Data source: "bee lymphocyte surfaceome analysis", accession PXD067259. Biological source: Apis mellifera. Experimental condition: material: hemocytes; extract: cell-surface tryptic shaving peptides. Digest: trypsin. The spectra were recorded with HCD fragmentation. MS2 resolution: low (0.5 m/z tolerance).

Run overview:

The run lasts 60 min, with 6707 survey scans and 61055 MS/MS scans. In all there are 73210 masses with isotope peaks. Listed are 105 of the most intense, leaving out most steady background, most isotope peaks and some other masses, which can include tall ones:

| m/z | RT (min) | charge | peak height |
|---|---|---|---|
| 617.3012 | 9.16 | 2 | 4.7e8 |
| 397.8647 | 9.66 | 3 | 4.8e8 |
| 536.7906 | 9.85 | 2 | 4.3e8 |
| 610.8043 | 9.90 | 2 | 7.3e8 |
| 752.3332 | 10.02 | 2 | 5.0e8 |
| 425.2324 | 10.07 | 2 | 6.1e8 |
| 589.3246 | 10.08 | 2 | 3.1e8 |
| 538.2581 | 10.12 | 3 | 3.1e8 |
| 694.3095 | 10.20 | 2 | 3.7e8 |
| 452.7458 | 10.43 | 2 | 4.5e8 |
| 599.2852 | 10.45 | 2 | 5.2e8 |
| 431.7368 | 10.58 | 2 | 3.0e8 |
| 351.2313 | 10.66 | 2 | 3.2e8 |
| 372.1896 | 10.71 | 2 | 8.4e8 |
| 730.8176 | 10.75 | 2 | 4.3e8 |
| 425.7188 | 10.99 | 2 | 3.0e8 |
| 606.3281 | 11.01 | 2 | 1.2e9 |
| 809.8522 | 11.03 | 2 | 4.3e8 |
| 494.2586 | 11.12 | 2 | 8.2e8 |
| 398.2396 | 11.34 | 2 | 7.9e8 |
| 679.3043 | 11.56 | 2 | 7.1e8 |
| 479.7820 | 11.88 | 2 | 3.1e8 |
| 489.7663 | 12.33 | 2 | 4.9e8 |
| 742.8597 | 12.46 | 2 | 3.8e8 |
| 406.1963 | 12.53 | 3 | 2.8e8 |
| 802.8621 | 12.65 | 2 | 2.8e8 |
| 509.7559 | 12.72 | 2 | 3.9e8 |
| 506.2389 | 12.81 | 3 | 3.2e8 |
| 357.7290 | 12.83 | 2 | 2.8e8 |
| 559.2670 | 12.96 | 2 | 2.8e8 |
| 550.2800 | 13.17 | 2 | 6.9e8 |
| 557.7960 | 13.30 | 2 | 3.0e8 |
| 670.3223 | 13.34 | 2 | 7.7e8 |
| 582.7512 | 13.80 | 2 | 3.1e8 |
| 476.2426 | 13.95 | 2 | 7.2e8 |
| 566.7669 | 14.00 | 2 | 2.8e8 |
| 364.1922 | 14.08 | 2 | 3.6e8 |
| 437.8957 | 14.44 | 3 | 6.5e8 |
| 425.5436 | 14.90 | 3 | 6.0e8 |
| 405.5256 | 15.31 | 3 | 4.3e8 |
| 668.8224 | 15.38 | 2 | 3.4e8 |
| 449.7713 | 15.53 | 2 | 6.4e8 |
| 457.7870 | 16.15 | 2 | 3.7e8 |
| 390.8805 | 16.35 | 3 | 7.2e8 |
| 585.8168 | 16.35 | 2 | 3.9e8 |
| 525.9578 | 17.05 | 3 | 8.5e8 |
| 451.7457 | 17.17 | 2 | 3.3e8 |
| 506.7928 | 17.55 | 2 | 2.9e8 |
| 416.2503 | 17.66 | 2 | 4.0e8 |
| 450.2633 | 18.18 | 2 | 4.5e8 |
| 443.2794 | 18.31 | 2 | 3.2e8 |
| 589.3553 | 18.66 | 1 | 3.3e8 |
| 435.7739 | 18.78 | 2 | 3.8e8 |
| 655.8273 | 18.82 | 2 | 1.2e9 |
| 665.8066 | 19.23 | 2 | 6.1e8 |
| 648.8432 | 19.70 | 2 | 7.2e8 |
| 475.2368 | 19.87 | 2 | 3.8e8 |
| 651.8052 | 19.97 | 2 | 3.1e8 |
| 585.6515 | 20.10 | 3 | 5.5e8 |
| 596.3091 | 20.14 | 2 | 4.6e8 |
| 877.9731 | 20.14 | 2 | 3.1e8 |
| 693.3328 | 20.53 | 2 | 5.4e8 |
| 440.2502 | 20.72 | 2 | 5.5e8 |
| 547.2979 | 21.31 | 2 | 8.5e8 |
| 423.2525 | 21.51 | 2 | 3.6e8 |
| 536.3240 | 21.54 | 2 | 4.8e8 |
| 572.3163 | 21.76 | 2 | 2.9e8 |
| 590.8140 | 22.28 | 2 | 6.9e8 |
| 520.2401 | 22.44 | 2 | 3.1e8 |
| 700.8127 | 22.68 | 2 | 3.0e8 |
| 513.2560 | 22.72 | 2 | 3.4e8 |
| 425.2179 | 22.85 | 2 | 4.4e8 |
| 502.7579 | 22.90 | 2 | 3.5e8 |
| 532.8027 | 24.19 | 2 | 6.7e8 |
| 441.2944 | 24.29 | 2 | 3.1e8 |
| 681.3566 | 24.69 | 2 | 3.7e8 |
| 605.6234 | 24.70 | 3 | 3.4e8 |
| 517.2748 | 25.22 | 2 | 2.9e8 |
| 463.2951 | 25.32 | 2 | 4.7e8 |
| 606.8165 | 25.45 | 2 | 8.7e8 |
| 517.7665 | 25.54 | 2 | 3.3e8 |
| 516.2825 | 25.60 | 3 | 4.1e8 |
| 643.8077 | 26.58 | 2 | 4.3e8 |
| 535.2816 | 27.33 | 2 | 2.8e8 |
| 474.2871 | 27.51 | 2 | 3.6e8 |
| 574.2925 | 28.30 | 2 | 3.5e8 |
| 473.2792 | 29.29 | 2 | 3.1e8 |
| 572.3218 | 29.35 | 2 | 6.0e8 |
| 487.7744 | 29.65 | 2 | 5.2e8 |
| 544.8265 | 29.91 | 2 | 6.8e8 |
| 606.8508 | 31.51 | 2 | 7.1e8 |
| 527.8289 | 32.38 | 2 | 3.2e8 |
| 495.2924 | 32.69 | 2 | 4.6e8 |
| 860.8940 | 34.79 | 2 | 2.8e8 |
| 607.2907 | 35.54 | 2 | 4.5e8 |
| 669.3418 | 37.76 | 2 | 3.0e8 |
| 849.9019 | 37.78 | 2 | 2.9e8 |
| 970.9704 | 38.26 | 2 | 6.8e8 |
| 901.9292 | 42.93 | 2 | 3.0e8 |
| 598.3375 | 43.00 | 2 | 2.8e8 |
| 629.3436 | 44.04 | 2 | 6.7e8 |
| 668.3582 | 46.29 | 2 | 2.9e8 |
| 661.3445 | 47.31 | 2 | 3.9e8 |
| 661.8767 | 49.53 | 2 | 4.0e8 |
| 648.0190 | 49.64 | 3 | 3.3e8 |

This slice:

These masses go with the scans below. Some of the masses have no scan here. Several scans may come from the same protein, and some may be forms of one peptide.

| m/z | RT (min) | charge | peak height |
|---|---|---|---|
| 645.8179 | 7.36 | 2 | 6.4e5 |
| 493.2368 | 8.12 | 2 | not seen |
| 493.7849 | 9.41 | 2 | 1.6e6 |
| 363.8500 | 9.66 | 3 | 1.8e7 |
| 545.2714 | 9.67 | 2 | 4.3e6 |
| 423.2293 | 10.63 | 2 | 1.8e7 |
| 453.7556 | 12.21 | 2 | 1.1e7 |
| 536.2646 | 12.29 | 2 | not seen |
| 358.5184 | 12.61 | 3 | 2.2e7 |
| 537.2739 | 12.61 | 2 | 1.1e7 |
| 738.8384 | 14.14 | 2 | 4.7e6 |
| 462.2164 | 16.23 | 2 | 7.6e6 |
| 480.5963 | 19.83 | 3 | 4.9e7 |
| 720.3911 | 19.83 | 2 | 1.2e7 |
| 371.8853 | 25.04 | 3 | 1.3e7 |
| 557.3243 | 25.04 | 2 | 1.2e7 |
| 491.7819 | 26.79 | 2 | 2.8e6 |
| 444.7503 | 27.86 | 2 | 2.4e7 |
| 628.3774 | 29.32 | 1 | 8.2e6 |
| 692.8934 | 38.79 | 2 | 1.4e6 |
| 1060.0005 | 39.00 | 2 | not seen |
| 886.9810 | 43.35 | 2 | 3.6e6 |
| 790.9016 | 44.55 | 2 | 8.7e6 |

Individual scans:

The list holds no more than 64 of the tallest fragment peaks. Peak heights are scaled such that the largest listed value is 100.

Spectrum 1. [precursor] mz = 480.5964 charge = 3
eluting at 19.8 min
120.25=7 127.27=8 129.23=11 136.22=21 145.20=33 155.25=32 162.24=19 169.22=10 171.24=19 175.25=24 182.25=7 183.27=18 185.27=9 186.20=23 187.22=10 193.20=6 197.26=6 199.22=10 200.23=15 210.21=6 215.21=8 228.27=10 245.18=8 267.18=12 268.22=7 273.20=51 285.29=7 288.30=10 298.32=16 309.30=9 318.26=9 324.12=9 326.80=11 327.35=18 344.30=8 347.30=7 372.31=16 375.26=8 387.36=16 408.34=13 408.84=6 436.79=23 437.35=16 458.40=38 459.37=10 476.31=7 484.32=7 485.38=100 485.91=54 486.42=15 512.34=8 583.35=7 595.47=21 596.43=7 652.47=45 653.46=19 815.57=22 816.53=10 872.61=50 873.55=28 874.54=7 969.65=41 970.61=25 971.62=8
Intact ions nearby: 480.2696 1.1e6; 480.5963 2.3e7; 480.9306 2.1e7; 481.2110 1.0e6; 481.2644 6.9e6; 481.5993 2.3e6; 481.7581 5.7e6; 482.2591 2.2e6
What each peak is:
485.38	y9++
273.20	b3
872.61	y8
652.47	y6
969.65	y9
458.40	y4
145.20	b2
873.55	y8 M+1
970.61	y9 M+1
175.25	y1
436.79	y8++
815.57	y7
595.47	y5
136.22	imm(Y)
653.46	y6 M+1
387.36	y3
298.32	y5++
372.31	b4
408.34	y7++
326.80	y6++
459.37	y4 M+1
288.30	y2
816.53	y7 M+1
324.12	y9+++
245.18	a3
344.30	a4
596.43	y5 M+1
Candidates: {"SGQVVPGYGHAVLR": "very high, 99%"}
From: Citrate synthase (410059, A0A7M7R5Z7)

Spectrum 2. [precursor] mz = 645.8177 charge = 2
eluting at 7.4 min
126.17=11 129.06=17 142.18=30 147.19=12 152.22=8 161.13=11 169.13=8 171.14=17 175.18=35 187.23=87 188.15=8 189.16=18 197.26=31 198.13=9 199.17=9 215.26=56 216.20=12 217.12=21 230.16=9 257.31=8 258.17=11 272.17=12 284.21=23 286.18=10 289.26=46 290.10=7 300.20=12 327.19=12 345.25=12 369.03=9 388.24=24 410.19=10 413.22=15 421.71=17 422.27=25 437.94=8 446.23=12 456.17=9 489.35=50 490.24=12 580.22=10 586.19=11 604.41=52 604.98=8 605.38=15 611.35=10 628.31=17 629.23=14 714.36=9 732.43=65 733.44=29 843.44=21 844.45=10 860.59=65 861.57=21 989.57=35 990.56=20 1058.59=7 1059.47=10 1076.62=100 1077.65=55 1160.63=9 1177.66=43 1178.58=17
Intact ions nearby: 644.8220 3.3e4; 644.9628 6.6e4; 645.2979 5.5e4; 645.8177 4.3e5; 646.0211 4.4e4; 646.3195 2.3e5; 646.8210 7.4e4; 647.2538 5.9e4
What each peak is:
1076.62	y9
187.23	a2
732.43	y6
860.59	y7
215.26	b2
1077.65	y9 M+1
604.41	y5
489.35	y4
289.26	y2
1177.66	y10
175.18	y1
989.57	y8
197.26	b2-H2O
733.44	y6 M+1
388.24	y3
284.21	b3-H2O
861.57	y7 M+1
843.44	y7-NH3
990.56	y8 M+1
1178.58	y10 M+1
413.22	b4-H2O
490.24	y4 M+1
844.45	y7-NH3 M+1
1160.63	y10-NH3
1058.59	y9-H2O
Candidates: {"ITSEQQDTVNR": "very high, 99%"}
From: Poly(U)-binding-splicing factor half pint isoform X1 (LOC725115, A0A7M7LN55)

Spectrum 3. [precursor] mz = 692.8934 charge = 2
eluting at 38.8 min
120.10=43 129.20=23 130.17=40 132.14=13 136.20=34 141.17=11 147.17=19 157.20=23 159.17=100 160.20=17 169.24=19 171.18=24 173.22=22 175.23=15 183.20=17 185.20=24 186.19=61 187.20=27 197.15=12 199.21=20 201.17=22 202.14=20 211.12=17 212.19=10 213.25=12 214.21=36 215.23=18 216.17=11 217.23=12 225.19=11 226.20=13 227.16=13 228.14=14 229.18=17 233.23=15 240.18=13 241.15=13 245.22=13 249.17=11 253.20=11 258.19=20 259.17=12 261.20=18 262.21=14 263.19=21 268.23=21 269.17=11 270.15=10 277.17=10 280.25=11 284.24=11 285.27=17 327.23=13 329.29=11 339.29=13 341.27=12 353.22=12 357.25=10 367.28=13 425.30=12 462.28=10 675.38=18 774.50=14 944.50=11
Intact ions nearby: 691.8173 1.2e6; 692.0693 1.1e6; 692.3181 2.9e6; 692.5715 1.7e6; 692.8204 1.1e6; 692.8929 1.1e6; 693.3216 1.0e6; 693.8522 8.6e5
What each peak is:
186.19	a2
130.17	y1-NH3
214.21	b2
129.20	y1-H2O
147.17	y1
675.38	y6
774.50	y7
327.23	b3
197.15	b2-NH3
944.50	y9
329.29	y3-H2O or y6-H2O++
462.28	y4
Candidates: {"NVLNGIVNVDSIK": "high, 90%"}
From: ATP-dependent RNA helicase (LOC552664, A0A7M7IK32)

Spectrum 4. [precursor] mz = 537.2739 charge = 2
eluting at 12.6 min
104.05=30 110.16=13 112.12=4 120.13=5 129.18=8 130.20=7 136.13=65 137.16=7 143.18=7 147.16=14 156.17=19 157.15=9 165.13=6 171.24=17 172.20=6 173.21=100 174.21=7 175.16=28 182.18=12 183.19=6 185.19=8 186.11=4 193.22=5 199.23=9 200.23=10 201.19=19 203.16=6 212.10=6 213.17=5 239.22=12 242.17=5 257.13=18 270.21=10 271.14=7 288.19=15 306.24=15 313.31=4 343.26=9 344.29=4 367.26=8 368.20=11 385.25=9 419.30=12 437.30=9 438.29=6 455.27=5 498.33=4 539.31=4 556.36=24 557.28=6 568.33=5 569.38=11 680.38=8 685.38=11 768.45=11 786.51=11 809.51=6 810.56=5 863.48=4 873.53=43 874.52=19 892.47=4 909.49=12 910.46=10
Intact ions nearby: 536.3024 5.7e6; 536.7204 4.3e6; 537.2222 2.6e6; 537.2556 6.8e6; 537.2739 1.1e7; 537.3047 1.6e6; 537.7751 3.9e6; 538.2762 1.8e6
What each peak is:
173.21	a2
873.53	y7
104.05	imm(M)
175.16	y1
556.36	y4
201.19	b2
874.52	y7 M+1
288.19	b3
306.24	y2
110.16	imm(H)
419.30	y3
768.45	b7
786.51	y6
685.38	y5
270.21	b3-H2O
343.26	y5++
437.30	y7++
557.28	y4 M+1
539.31	y4-NH3
Candidates: {"SLSTEHLMR": "very high, 99%"}
From: Citrate synthase (410059, A0A7M7R5Z7)

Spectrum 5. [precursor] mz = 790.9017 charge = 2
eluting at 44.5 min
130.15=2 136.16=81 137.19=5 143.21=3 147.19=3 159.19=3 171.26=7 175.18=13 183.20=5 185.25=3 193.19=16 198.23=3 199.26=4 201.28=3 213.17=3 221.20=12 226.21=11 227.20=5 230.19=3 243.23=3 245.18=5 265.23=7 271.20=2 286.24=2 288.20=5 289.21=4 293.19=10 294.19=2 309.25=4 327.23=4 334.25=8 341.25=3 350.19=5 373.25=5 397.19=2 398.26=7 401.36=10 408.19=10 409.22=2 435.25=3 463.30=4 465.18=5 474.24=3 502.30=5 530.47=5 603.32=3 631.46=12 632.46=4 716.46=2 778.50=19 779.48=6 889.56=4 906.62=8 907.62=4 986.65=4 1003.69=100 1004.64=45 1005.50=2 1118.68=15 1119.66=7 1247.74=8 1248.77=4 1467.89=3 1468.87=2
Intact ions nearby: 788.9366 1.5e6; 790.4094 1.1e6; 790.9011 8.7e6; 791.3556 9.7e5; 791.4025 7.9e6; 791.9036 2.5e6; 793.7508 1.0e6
What each peak is:
1003.69	y8
136.16	imm(Y)
1004.64	y8 M+1
778.50	y6
1118.68	y9
175.18	y1
631.46	y5
401.36	y3
1247.74	y10
906.62	y7
334.25	b3
171.26	b2
1119.66	y9 M+1
779.48	y6 M+1
530.47	y4
288.20	y2
1248.77	y10 M+1
889.56	y7-NH3
463.30	b4
986.65	y8-NH3
907.62	y7 M+1
632.46	y5 M+1
435.25	a4
1467.89	y12
143.21	a2
1468.87	y12 M+1
271.20	y2-NH3
Candidates: {"LGYEDPQFTELLR": "very high, 99%"}
From: Citrate synthase (410059, A0A7M7R5Z7)

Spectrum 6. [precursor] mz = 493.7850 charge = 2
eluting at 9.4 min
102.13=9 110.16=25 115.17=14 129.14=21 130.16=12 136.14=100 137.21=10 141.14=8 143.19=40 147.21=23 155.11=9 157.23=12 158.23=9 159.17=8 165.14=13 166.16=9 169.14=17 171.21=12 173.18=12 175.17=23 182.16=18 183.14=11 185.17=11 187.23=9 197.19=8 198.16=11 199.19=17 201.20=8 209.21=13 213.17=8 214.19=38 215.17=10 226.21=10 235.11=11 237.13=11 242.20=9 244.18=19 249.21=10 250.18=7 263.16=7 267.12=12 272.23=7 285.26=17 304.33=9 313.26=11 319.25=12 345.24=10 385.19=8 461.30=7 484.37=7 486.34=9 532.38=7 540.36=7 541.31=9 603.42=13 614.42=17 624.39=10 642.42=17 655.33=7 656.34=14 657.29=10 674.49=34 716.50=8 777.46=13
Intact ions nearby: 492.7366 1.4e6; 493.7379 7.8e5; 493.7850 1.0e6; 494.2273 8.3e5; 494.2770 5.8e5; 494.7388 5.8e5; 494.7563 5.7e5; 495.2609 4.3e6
What each peak is:
143.19	b2
214.19	b3
674.49	y8
147.21	y1
129.14	y1-H2O
285.26	a4
115.17	a2
603.42	y7
319.25	y3
313.26	b4
201.20	y2-NH3
532.38	y6
461.30	y5
Candidates: {"AAAVAAAAATAK": "very high, 99%"}
From: Poly(U)-binding-splicing factor half pint isoform X1 (LOC725115, A0A7M7LN55)

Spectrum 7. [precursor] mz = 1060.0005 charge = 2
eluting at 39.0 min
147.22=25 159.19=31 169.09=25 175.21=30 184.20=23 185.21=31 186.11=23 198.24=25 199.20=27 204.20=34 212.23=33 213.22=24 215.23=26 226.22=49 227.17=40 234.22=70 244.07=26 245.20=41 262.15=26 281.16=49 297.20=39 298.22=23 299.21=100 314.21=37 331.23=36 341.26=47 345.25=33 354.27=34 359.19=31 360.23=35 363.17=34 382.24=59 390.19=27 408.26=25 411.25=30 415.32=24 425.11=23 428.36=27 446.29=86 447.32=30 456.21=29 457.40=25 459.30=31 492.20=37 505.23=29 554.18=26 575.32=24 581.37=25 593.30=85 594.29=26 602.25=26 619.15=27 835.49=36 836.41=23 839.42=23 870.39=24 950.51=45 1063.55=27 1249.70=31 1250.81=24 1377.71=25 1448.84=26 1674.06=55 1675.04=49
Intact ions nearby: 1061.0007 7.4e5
What each peak is:
299.21	b3
446.29	b4
593.30	y5
234.22	y2
1674.06	y15
1675.04	y15 M+1
281.16	b3-H2O
950.51	y8
492.20	y4
835.49	y7
363.17	y3
185.21	b2
1249.70	y11
447.32	b4 M+1
1063.55	y9
428.36	b4-H2O
594.29	y5 M+1
1448.84	y13
147.22	y1
1377.71	y12
575.32	y5-H2O
1250.81	y11 M+1
870.39	b8
836.41	y7 M+1
Candidates: {"PSNM[Oxidation]PQAQSVIDEITEESK": "very high, 99%"}
From: Poly(U)-binding-splicing factor half pint isoform X1 (LOC725115, A0A7M7LN55)

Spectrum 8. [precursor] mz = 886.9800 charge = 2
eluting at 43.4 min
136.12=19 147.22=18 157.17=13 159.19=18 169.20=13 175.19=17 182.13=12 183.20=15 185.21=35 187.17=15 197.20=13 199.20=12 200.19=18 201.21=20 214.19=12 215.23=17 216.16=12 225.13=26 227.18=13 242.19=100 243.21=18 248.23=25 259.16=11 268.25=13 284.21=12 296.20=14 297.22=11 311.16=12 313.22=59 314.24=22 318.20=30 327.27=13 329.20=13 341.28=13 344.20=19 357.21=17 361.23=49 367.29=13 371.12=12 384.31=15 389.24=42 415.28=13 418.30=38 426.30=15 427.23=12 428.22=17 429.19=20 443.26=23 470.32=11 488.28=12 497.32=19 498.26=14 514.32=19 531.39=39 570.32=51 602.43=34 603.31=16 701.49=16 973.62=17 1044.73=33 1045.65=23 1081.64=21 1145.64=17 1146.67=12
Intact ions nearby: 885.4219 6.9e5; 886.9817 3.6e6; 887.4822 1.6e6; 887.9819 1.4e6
What each peak is:
242.19	b2
313.22	b3
361.23	y3
531.39	y5
418.30	y4
602.43	y6
1044.73	y11
225.13	b2-NH3
248.23	y2
1045.65	y11 M+1
147.22	y1
973.62	y10
603.31	y6 M+1
701.49	y7
426.30	b4-H2O
296.20	b3-NH3
214.19	a2
Candidates: {"IQAMDAVASNAVALGLTK": "very high, 99%"}
From: Poly(U)-binding-splicing factor half pint isoform X1 (LOC725115, A0A7M7LN55)

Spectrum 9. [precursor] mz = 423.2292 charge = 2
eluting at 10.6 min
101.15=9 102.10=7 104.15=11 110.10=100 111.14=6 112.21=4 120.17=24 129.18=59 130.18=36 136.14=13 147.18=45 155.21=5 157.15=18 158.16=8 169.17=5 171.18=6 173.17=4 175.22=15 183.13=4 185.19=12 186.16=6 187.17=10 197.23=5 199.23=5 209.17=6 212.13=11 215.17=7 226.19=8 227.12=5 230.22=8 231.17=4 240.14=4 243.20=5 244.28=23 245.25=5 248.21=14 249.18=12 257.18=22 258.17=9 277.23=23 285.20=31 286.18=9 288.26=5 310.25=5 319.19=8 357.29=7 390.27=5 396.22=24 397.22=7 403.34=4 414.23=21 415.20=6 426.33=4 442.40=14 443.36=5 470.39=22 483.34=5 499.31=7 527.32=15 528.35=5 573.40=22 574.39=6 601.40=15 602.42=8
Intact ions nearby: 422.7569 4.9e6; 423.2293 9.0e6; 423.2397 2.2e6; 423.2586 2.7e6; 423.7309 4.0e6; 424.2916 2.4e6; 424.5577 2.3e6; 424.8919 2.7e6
What each peak is:
129.18	y1-H2O
147.18	y1
285.20	b2
120.17	imm(F)
396.22	b3-H2O
257.18	a2
414.23	b3
527.32	b4
248.21	y2
319.19	y3
230.22	y2-H2O
499.31	a4
415.20	b3 M+1
528.35	b4 M+1
Candidates: {"HFEIATK": "very high, 99%"}
From: Cytochrome b-c1 complex subunit 10 (726777, A0A7M6UWS6)

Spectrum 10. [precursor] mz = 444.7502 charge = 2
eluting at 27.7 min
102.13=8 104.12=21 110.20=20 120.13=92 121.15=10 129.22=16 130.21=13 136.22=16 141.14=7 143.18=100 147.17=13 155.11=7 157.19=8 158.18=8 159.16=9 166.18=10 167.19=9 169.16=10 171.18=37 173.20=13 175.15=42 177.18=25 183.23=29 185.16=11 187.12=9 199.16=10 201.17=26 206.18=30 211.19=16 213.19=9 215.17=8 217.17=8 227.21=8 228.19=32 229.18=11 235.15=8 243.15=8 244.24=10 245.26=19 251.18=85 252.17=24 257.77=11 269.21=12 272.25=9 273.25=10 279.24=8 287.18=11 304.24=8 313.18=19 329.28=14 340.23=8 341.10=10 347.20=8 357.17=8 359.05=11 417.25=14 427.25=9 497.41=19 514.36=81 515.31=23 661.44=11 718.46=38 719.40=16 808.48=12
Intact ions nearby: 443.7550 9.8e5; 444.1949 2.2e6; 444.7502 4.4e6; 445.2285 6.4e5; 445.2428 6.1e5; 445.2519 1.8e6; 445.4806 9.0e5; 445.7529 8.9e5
What each peak is:
143.18	a2
120.13	imm(F)
514.36	y4
175.15	y1
718.46	y6
171.18	b2
228.19	b3
515.31	y4 M+1
719.40	y6 M+1
417.25	y3
287.18	y2-NH3
661.44	y5
257.77	y4++
357.17	b4-H2O
158.18	y1-NH3
304.24	y2
157.19	y1-H2O
Candidates: {"GLGFPIER": "very high, 99%"}
From: Citrate synthase (410059, A0A7M7R5Z7)

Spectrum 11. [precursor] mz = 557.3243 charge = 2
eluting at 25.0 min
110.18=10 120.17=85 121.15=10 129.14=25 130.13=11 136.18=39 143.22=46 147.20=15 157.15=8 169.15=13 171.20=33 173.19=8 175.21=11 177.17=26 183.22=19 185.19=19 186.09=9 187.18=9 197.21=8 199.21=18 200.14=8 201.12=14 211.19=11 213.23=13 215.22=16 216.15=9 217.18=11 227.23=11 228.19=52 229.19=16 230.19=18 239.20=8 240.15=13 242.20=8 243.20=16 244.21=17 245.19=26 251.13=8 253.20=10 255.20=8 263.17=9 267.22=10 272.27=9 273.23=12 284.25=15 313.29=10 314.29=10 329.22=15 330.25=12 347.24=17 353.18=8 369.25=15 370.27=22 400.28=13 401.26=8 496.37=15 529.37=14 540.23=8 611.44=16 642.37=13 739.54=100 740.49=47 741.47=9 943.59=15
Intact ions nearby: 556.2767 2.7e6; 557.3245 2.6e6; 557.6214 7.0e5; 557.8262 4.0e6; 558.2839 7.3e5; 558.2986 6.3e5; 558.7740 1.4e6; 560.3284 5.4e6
Compared with scan 10, the neutral mass is about 225.15 Da heavier. Shared peaks include scan 10's b2 and b3. Moved by the same mass, divided by the ion's charge: that scan's y1 to 400.28 (y3 here), y2 to 529.37 (y4 here), y3 to 642.37 (y5 here), y4 to 739.54 (y6 here), y4++ to 370.27 (y6++ here).
What each peak is:
739.54	y6
120.17	imm(F)
228.19	b3
740.49	y6 M+1
143.22	a2
171.20	b2
129.14	y1-H2O
370.27	y6++
347.24	a4
244.21	y2
943.59	y8
147.20	y1
529.37	y4
400.28	y3
642.37	y5
227.23	y2-NH3
Candidates: {"GLGFPIERPK": "very high, 99%"}
From: Citrate synthase (410059, A0A7M7R5Z7)

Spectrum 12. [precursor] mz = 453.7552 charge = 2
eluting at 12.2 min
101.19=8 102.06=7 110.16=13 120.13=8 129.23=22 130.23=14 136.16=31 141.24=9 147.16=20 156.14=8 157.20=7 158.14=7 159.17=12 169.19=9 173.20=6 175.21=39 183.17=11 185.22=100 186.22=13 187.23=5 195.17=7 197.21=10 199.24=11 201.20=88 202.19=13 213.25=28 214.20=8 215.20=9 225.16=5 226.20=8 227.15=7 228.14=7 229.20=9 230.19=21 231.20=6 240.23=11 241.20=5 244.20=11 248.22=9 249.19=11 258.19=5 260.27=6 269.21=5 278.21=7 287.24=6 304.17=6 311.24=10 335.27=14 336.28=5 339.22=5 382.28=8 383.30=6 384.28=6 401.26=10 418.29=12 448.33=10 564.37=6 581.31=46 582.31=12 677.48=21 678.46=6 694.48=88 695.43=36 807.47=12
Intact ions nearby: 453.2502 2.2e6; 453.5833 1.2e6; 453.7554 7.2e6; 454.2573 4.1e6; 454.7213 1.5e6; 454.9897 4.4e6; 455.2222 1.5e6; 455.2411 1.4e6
What each peak is:
185.22	a2
694.48	y5
581.31	y4
175.21	y1
695.43	y5 M+1
136.16	imm(Y)
213.25	b2
418.29	y3
582.31	y4 M+1
807.47	y6
401.26	y3-NH3
195.17	b2-H2O
287.24	y2-NH3
564.37	y4-NH3
304.17	y2
Candidates: {"VIIYNER": "very high, 99%"}
From: Poly(U)-binding-splicing factor half pint isoform X1 (LOC725115, A0A7M7LN55)

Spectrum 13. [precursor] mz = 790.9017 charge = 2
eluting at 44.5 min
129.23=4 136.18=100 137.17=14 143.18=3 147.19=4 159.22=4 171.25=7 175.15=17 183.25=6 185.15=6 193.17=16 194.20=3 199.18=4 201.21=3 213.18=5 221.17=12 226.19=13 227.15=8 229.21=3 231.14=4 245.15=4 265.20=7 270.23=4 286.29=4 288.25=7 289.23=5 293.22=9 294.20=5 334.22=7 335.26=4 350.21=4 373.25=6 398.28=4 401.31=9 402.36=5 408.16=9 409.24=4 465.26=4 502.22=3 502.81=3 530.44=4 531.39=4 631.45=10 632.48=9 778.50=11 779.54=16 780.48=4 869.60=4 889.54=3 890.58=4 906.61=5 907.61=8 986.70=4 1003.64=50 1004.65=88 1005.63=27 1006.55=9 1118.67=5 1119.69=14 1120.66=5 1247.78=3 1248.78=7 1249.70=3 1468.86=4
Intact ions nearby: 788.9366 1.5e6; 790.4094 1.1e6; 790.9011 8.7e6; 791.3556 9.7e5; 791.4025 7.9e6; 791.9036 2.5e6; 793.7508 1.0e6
Same precursor as scan 5 and at about the same time. The peaks in common include that scan's y3, y4, y5, y6, y7, y8, y9 and y10.
What each peak is:
136.18	imm(Y)
1003.64	y8
175.15	y1
778.50	y6
631.45	y5
401.31	y3
171.25	b2
334.22	b3
288.25	y2
1118.67	y9
906.61	y7
270.23	y2-H2O
530.44	y4
143.18	a2
1247.78	y10
889.54	y7-NH3
Candidates: {"LGYEDPQFTELLR": "very high, 99%"}
From: Citrate synthase (410059, A0A7M7R5Z7)

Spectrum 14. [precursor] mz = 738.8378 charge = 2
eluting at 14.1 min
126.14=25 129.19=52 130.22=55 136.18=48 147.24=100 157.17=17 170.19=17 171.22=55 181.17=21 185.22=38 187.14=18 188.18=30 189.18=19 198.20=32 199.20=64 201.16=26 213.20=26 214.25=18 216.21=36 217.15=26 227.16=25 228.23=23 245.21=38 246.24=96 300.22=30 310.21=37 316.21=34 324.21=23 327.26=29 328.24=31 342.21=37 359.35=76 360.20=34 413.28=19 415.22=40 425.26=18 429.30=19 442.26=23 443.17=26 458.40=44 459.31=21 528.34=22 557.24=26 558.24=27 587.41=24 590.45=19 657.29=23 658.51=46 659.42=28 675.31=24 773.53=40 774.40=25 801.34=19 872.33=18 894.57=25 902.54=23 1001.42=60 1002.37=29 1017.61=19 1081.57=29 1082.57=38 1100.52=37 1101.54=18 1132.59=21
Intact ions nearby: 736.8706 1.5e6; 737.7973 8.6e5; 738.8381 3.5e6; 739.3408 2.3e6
What each peak is:
147.24	y1
246.24	y2
359.35	y3
199.20	b2-NH3
1001.42	b9-H2O
129.19	y1-H2O
658.51	y6
458.40	y4
773.53	y7
1100.52	b10-H2O
216.21	b2
198.20	b2-H2O
328.24	b3-NH3
188.18	a2
327.26	b3-H2O
558.24	b5-NH3
443.17	b4-NH3
557.24	b5-H2O
774.40	y7 M+1
587.41	y5
902.54	y8
442.26	b4-H2O
1132.59	y10
801.34	b7-H2O
1017.61	y9
1101.54	b10-H2O M+1
872.33	b8-H2O
Candidates: {"QSEDDEDAEVIVK": "very high, 99%"}
From: Poly(U)-binding-splicing factor half pint isoform X1 (LOC725115, A0A7M7LN55)

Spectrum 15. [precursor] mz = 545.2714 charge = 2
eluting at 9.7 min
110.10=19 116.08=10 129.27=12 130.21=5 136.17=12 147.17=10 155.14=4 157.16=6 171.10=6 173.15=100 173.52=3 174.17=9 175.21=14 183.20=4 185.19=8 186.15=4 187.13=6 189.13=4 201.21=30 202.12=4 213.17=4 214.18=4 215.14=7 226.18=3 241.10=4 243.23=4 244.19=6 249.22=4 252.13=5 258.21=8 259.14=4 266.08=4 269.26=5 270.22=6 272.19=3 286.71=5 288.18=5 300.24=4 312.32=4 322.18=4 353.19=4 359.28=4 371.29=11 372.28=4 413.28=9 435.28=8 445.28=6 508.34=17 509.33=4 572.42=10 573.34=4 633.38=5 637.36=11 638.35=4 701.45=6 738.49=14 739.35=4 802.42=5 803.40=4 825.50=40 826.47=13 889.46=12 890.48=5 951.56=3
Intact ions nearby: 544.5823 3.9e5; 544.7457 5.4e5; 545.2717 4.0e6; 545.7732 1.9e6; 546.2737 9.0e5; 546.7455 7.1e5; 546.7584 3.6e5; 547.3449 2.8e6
Relative to scan 4, this peptide measures about 15.99 Da heavier. Shared peaks include scan 4's b2, b3 and y1. Moved by the same mass: that scan's y2 to 322.18, y3 to 435.28, y4 to 572.42, y5 to 701.45, y6 to 802.42.
What each peak is:
173.15	a2
201.21	b2
110.10	imm(H)
175.21	y1
889.46	y7
371.29	b4-H2O
637.36	b6-H2O
572.42	y4
435.28	y3
270.22	b3-H2O
445.28	y7++
701.45	y5
157.16	y1-H2O
890.48	y7 M+1
288.18	b3
286.71	y4++
802.42	y6
183.20	b2-H2O
322.18	y2
372.28	b4-H2O M+1
573.34	y4 M+1
638.35	b6-H2O M+1
Candidates: {"SLSTEHLM[Oxidation]R": "very high, 99%"}
From: Citrate synthase (410059, A0A7M7R5Z7)

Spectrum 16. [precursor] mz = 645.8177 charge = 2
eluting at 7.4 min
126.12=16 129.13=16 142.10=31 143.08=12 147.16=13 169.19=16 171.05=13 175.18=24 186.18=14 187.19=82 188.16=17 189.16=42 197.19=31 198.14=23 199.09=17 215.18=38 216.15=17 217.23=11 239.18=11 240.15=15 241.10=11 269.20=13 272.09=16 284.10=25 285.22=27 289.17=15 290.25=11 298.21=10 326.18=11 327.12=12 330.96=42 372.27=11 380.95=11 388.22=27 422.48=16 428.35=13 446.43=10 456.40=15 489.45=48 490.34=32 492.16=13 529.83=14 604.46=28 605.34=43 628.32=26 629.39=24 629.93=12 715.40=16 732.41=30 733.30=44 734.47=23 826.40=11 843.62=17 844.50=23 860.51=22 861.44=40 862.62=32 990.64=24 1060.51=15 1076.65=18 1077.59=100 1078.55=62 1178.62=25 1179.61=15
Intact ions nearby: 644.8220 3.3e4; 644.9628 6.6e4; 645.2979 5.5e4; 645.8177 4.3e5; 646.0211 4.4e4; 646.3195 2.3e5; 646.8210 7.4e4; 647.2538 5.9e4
The same precursor as scan 2 and at about the same time. Recurring here: that scan's y1, y2, y3, y4, y5, y6, y7 and y9.
What each peak is:
187.19	a2
489.45	y4
215.18	b2
197.19	b2-H2O
732.41	y6
604.46	y5
388.22	y3
175.18	y1
860.51	y7
1076.65	y9
715.40	y6-NH3
289.17	y2
Candidates: {"ITSEQQDTVNR": "very high, 99%"}
From: Poly(U)-binding-splicing factor half pint isoform X1 (LOC725115, A0A7M7LN55)

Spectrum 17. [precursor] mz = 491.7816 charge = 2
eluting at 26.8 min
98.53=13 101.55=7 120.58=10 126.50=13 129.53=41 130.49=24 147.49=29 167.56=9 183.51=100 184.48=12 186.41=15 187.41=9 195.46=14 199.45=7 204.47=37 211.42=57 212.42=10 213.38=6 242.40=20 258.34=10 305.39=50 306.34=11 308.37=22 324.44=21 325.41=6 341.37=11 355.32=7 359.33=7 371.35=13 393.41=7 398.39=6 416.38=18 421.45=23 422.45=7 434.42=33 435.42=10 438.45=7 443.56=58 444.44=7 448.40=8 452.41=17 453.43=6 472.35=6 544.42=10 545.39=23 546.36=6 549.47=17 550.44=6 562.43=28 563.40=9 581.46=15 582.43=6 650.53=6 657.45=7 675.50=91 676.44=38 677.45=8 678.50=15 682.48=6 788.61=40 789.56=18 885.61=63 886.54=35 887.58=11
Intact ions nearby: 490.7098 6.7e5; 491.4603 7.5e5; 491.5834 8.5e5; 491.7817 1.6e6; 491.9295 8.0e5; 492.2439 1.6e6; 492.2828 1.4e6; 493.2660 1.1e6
What each peak is:
675.50	y6
885.61	y8
443.56	y8++
305.39	y3
788.61	y7
676.44	y6 M+1
204.47	y2
886.54	y8 M+1
434.42	y4
562.43	y5
421.45	b4
545.39	y5-NH3
308.37	b3
416.38	y4-H2O
789.56	y7 M+1
549.47	b5
678.50	b6
544.42	y5-H2O
435.42	y4 M+1
563.40	y5 M+1
393.41	a4
657.45	y6-H2O
422.45	b4 M+1
650.53	a6
550.44	b5 M+1
546.36	y5-NH3 M+1
Candidates: {"PPILQETGK": "very high, 99%"}
From: Citrate synthase (410059, A0A7M7R5Z7)

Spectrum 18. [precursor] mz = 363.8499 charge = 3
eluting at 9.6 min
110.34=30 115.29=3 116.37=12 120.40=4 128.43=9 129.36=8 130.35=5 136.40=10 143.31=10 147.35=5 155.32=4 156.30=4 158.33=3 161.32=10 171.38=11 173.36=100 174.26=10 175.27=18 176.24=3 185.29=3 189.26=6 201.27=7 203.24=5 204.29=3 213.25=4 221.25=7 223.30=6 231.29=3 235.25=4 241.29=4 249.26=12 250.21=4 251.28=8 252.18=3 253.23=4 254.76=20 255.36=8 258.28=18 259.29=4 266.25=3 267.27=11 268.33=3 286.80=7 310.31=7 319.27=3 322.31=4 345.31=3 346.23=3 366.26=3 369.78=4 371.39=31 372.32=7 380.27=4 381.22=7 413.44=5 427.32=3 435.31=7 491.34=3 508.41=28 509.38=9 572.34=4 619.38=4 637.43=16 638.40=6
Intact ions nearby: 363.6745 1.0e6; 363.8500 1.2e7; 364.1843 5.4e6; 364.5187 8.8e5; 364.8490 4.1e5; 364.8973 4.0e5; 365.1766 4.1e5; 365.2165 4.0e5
The same neutral mass as scan 15, in a different charge state and at about the same time. Recurring here: scan 15's b2, y1, y3 and y4.
What each peak is:
173.36	a2
110.34	imm(H)
175.27	y1
435.31	y3
201.27	b2
572.34	y4
Candidates: {"SLSTEHLM[Oxidation]R": "high, 90%"}
From: Citrate synthase (410059, A0A7M7R5Z7)

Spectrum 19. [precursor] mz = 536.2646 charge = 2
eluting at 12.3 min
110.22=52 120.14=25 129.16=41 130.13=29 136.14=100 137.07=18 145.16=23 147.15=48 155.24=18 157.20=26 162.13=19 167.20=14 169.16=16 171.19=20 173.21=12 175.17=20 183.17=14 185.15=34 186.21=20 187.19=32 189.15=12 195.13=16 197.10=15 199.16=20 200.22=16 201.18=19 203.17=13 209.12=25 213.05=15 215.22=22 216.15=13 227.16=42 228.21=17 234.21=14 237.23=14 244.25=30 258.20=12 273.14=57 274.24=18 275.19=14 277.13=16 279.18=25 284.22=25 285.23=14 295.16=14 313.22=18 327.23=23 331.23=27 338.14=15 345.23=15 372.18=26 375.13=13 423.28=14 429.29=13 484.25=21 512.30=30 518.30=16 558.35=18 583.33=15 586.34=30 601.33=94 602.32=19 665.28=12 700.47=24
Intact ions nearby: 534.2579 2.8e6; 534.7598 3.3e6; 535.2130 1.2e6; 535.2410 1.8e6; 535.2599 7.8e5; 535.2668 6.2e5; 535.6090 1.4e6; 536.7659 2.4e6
Against scan 1, the neutral mass is about 368.25 Da lighter. The peaks in common include that scan's b2, b3 and b4. Moved by the same mass: scan 1's y5 to 227.16 (y2 here), y6 to 284.22 (y3 here), y9 to 601.33 (y6 here).
What each peak is:
136.14	imm(Y)
601.33	y6
273.14	b3
110.22	imm(H)
227.16	y2
372.18	b4
284.22	y3
209.12	y2-H2O
700.47	y7
145.16	b2
602.32	y6 M+1
Candidates: {"SGQVVPGYGHA": "very high, 99%"}
From: Citrate synthase (410059, A0A7M7R5Z7)

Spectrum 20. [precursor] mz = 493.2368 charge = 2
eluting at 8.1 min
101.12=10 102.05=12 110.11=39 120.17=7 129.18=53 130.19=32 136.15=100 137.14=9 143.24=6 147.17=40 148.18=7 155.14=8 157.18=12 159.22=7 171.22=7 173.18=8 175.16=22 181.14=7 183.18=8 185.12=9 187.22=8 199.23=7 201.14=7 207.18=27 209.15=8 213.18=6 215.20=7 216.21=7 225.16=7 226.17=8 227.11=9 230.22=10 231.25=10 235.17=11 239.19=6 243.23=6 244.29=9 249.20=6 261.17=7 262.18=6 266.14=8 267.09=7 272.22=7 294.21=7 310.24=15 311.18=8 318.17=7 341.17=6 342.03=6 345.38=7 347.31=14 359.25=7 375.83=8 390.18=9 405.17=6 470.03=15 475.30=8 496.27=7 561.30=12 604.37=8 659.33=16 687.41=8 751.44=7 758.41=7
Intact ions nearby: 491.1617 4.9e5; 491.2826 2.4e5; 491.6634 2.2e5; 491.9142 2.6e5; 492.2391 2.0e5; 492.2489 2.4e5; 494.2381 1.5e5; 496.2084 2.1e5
What each peak is:
129.18	y1-H2O
147.17	y1
207.18	a2
347.31	y3
235.17	b2
475.30	y4
604.37	y5
751.44	y6
243.23	y2-NH3
Candidates: {"YAM[Oxidation]EQSIK": "moderate, 70%", "something unlisted": "very low, 30%"}
From: Poly(U)-binding-splicing factor half pint isoform X1 (LOC725115, A0A7M7LN55), if the peptide is right

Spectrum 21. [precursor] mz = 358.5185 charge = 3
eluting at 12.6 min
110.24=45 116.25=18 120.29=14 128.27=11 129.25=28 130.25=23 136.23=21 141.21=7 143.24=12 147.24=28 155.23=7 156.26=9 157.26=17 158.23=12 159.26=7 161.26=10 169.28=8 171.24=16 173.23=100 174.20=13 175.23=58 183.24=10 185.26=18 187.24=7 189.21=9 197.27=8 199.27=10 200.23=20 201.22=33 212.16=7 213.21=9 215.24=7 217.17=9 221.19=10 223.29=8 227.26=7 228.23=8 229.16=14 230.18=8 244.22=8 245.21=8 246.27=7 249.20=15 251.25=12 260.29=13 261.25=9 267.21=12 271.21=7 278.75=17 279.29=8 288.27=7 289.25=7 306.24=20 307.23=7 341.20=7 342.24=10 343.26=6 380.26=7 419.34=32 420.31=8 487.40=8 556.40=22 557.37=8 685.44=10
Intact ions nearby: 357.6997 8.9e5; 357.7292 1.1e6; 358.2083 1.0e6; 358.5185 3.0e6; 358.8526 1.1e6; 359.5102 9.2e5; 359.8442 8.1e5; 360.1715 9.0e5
Same neutral mass as scan 4, in a different charge state and at about the same time. Shared peaks include scan 4's b2, y1, y2, y3, y4 and y5.
What each peak is:
173.23	a2
175.23	y1
110.24	imm(H)
201.22	b2
419.34	y3
556.40	y4
306.24	y2
278.75	y4++
260.29	a3
685.44	y5
183.24	b2-H2O
420.31	y3 M+1
557.37	y4 M+1
289.25	y2-NH3
Candidates: {"SLSTEHLMR": "very high, 99%"}
From: Citrate synthase (410059, A0A7M7R5Z7)

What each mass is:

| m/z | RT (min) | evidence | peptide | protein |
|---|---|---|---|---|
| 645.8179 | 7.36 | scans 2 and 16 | ITSEQQDTVNR | Poly(U)-binding-splicing factor half pint isoform X1 (A0A7M7LN55) |
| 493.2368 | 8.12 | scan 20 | YAM[Oxidation]EQSIK (uncertain) | Poly(U)-binding-splicing factor half pint isoform X1 (A0A7M7LN55), if the peptide is right |
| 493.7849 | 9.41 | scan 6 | AAAVAAAAATAK | Poly(U)-binding-splicing factor half pint isoform X1 (A0A7M7LN55) |
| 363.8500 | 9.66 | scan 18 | SLSTEHLM[Oxidation]R | Citrate synthase (A0A7M7R5Z7) |
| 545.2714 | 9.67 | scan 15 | SLSTEHLM[Oxidation]R | Citrate synthase (A0A7M7R5Z7) |
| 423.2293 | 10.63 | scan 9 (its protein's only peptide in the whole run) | HFEIATK | Cytochrome b-c1 complex subunit 10 (A0A7M6UWS6) (rests on one peptide) |
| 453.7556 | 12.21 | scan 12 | VIIYNER | Poly(U)-binding-splicing factor half pint isoform X1 (A0A7M7LN55) |
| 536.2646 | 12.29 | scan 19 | SGQVVPGYGHA | Citrate synthase (A0A7M7R5Z7) |
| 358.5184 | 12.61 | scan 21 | SLSTEHLMR | Citrate synthase (A0A7M7R5Z7) |
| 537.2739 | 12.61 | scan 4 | SLSTEHLMR | Citrate synthase (A0A7M7R5Z7) |
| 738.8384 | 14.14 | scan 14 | QSEDDEDAEVIVK | Poly(U)-binding-splicing factor half pint isoform X1 (A0A7M7LN55) |
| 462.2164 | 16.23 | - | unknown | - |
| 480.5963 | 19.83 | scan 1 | SGQVVPGYGHAVLR | Citrate synthase (A0A7M7R5Z7) |
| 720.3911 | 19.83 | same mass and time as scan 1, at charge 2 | SGQVVPGYGHAVLR | Citrate synthase (A0A7M7R5Z7) |
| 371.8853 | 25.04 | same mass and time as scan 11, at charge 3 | GLGFPIERPK | Citrate synthase (A0A7M7R5Z7) |
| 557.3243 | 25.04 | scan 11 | GLGFPIERPK | Citrate synthase (A0A7M7R5Z7) |
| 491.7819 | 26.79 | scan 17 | PPILQETGK | Citrate synthase (A0A7M7R5Z7) |
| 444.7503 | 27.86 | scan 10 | GLGFPIER | Citrate synthase (A0A7M7R5Z7) |
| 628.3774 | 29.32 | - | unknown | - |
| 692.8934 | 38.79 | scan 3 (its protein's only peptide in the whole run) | NVLNGIVNVDSIK | ATP-dependent RNA helicase (A0A7M7IK32) (rests on one peptide) |
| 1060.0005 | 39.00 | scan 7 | PSNM[Oxidation]PQAQSVIDEITEESK | Poly(U)-binding-splicing factor half pint isoform X1 (A0A7M7LN55) |
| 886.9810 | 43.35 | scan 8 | IQAMDAVASNAVALGLTK | Poly(U)-binding-splicing factor half pint isoform X1 (A0A7M7LN55) |
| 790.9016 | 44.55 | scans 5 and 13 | LGYEDPQFTELLR | Citrate synthase (A0A7M7R5Z7) |

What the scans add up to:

- Scans 1, 4, 5, 10, 11, 13, 15, 17, 18, 19 and 21: 7 peptides of Citrate synthase (410059, A0A7M7R5Z7). These scans cover residues 243-255, 337-350, 384-392 and 440-458 of its 462 residues.
- Scans 2, 6, 7, 8, 12, 14 and 16: 6 peptides of Poly(U)-binding-splicing factor half pint isoform X1 (LOC725115, A0A7M7LN55). These scans cover residues 75-85, 205-223, 322-351 and 536-555 of its 600 residues. Scan 20 may belong here too.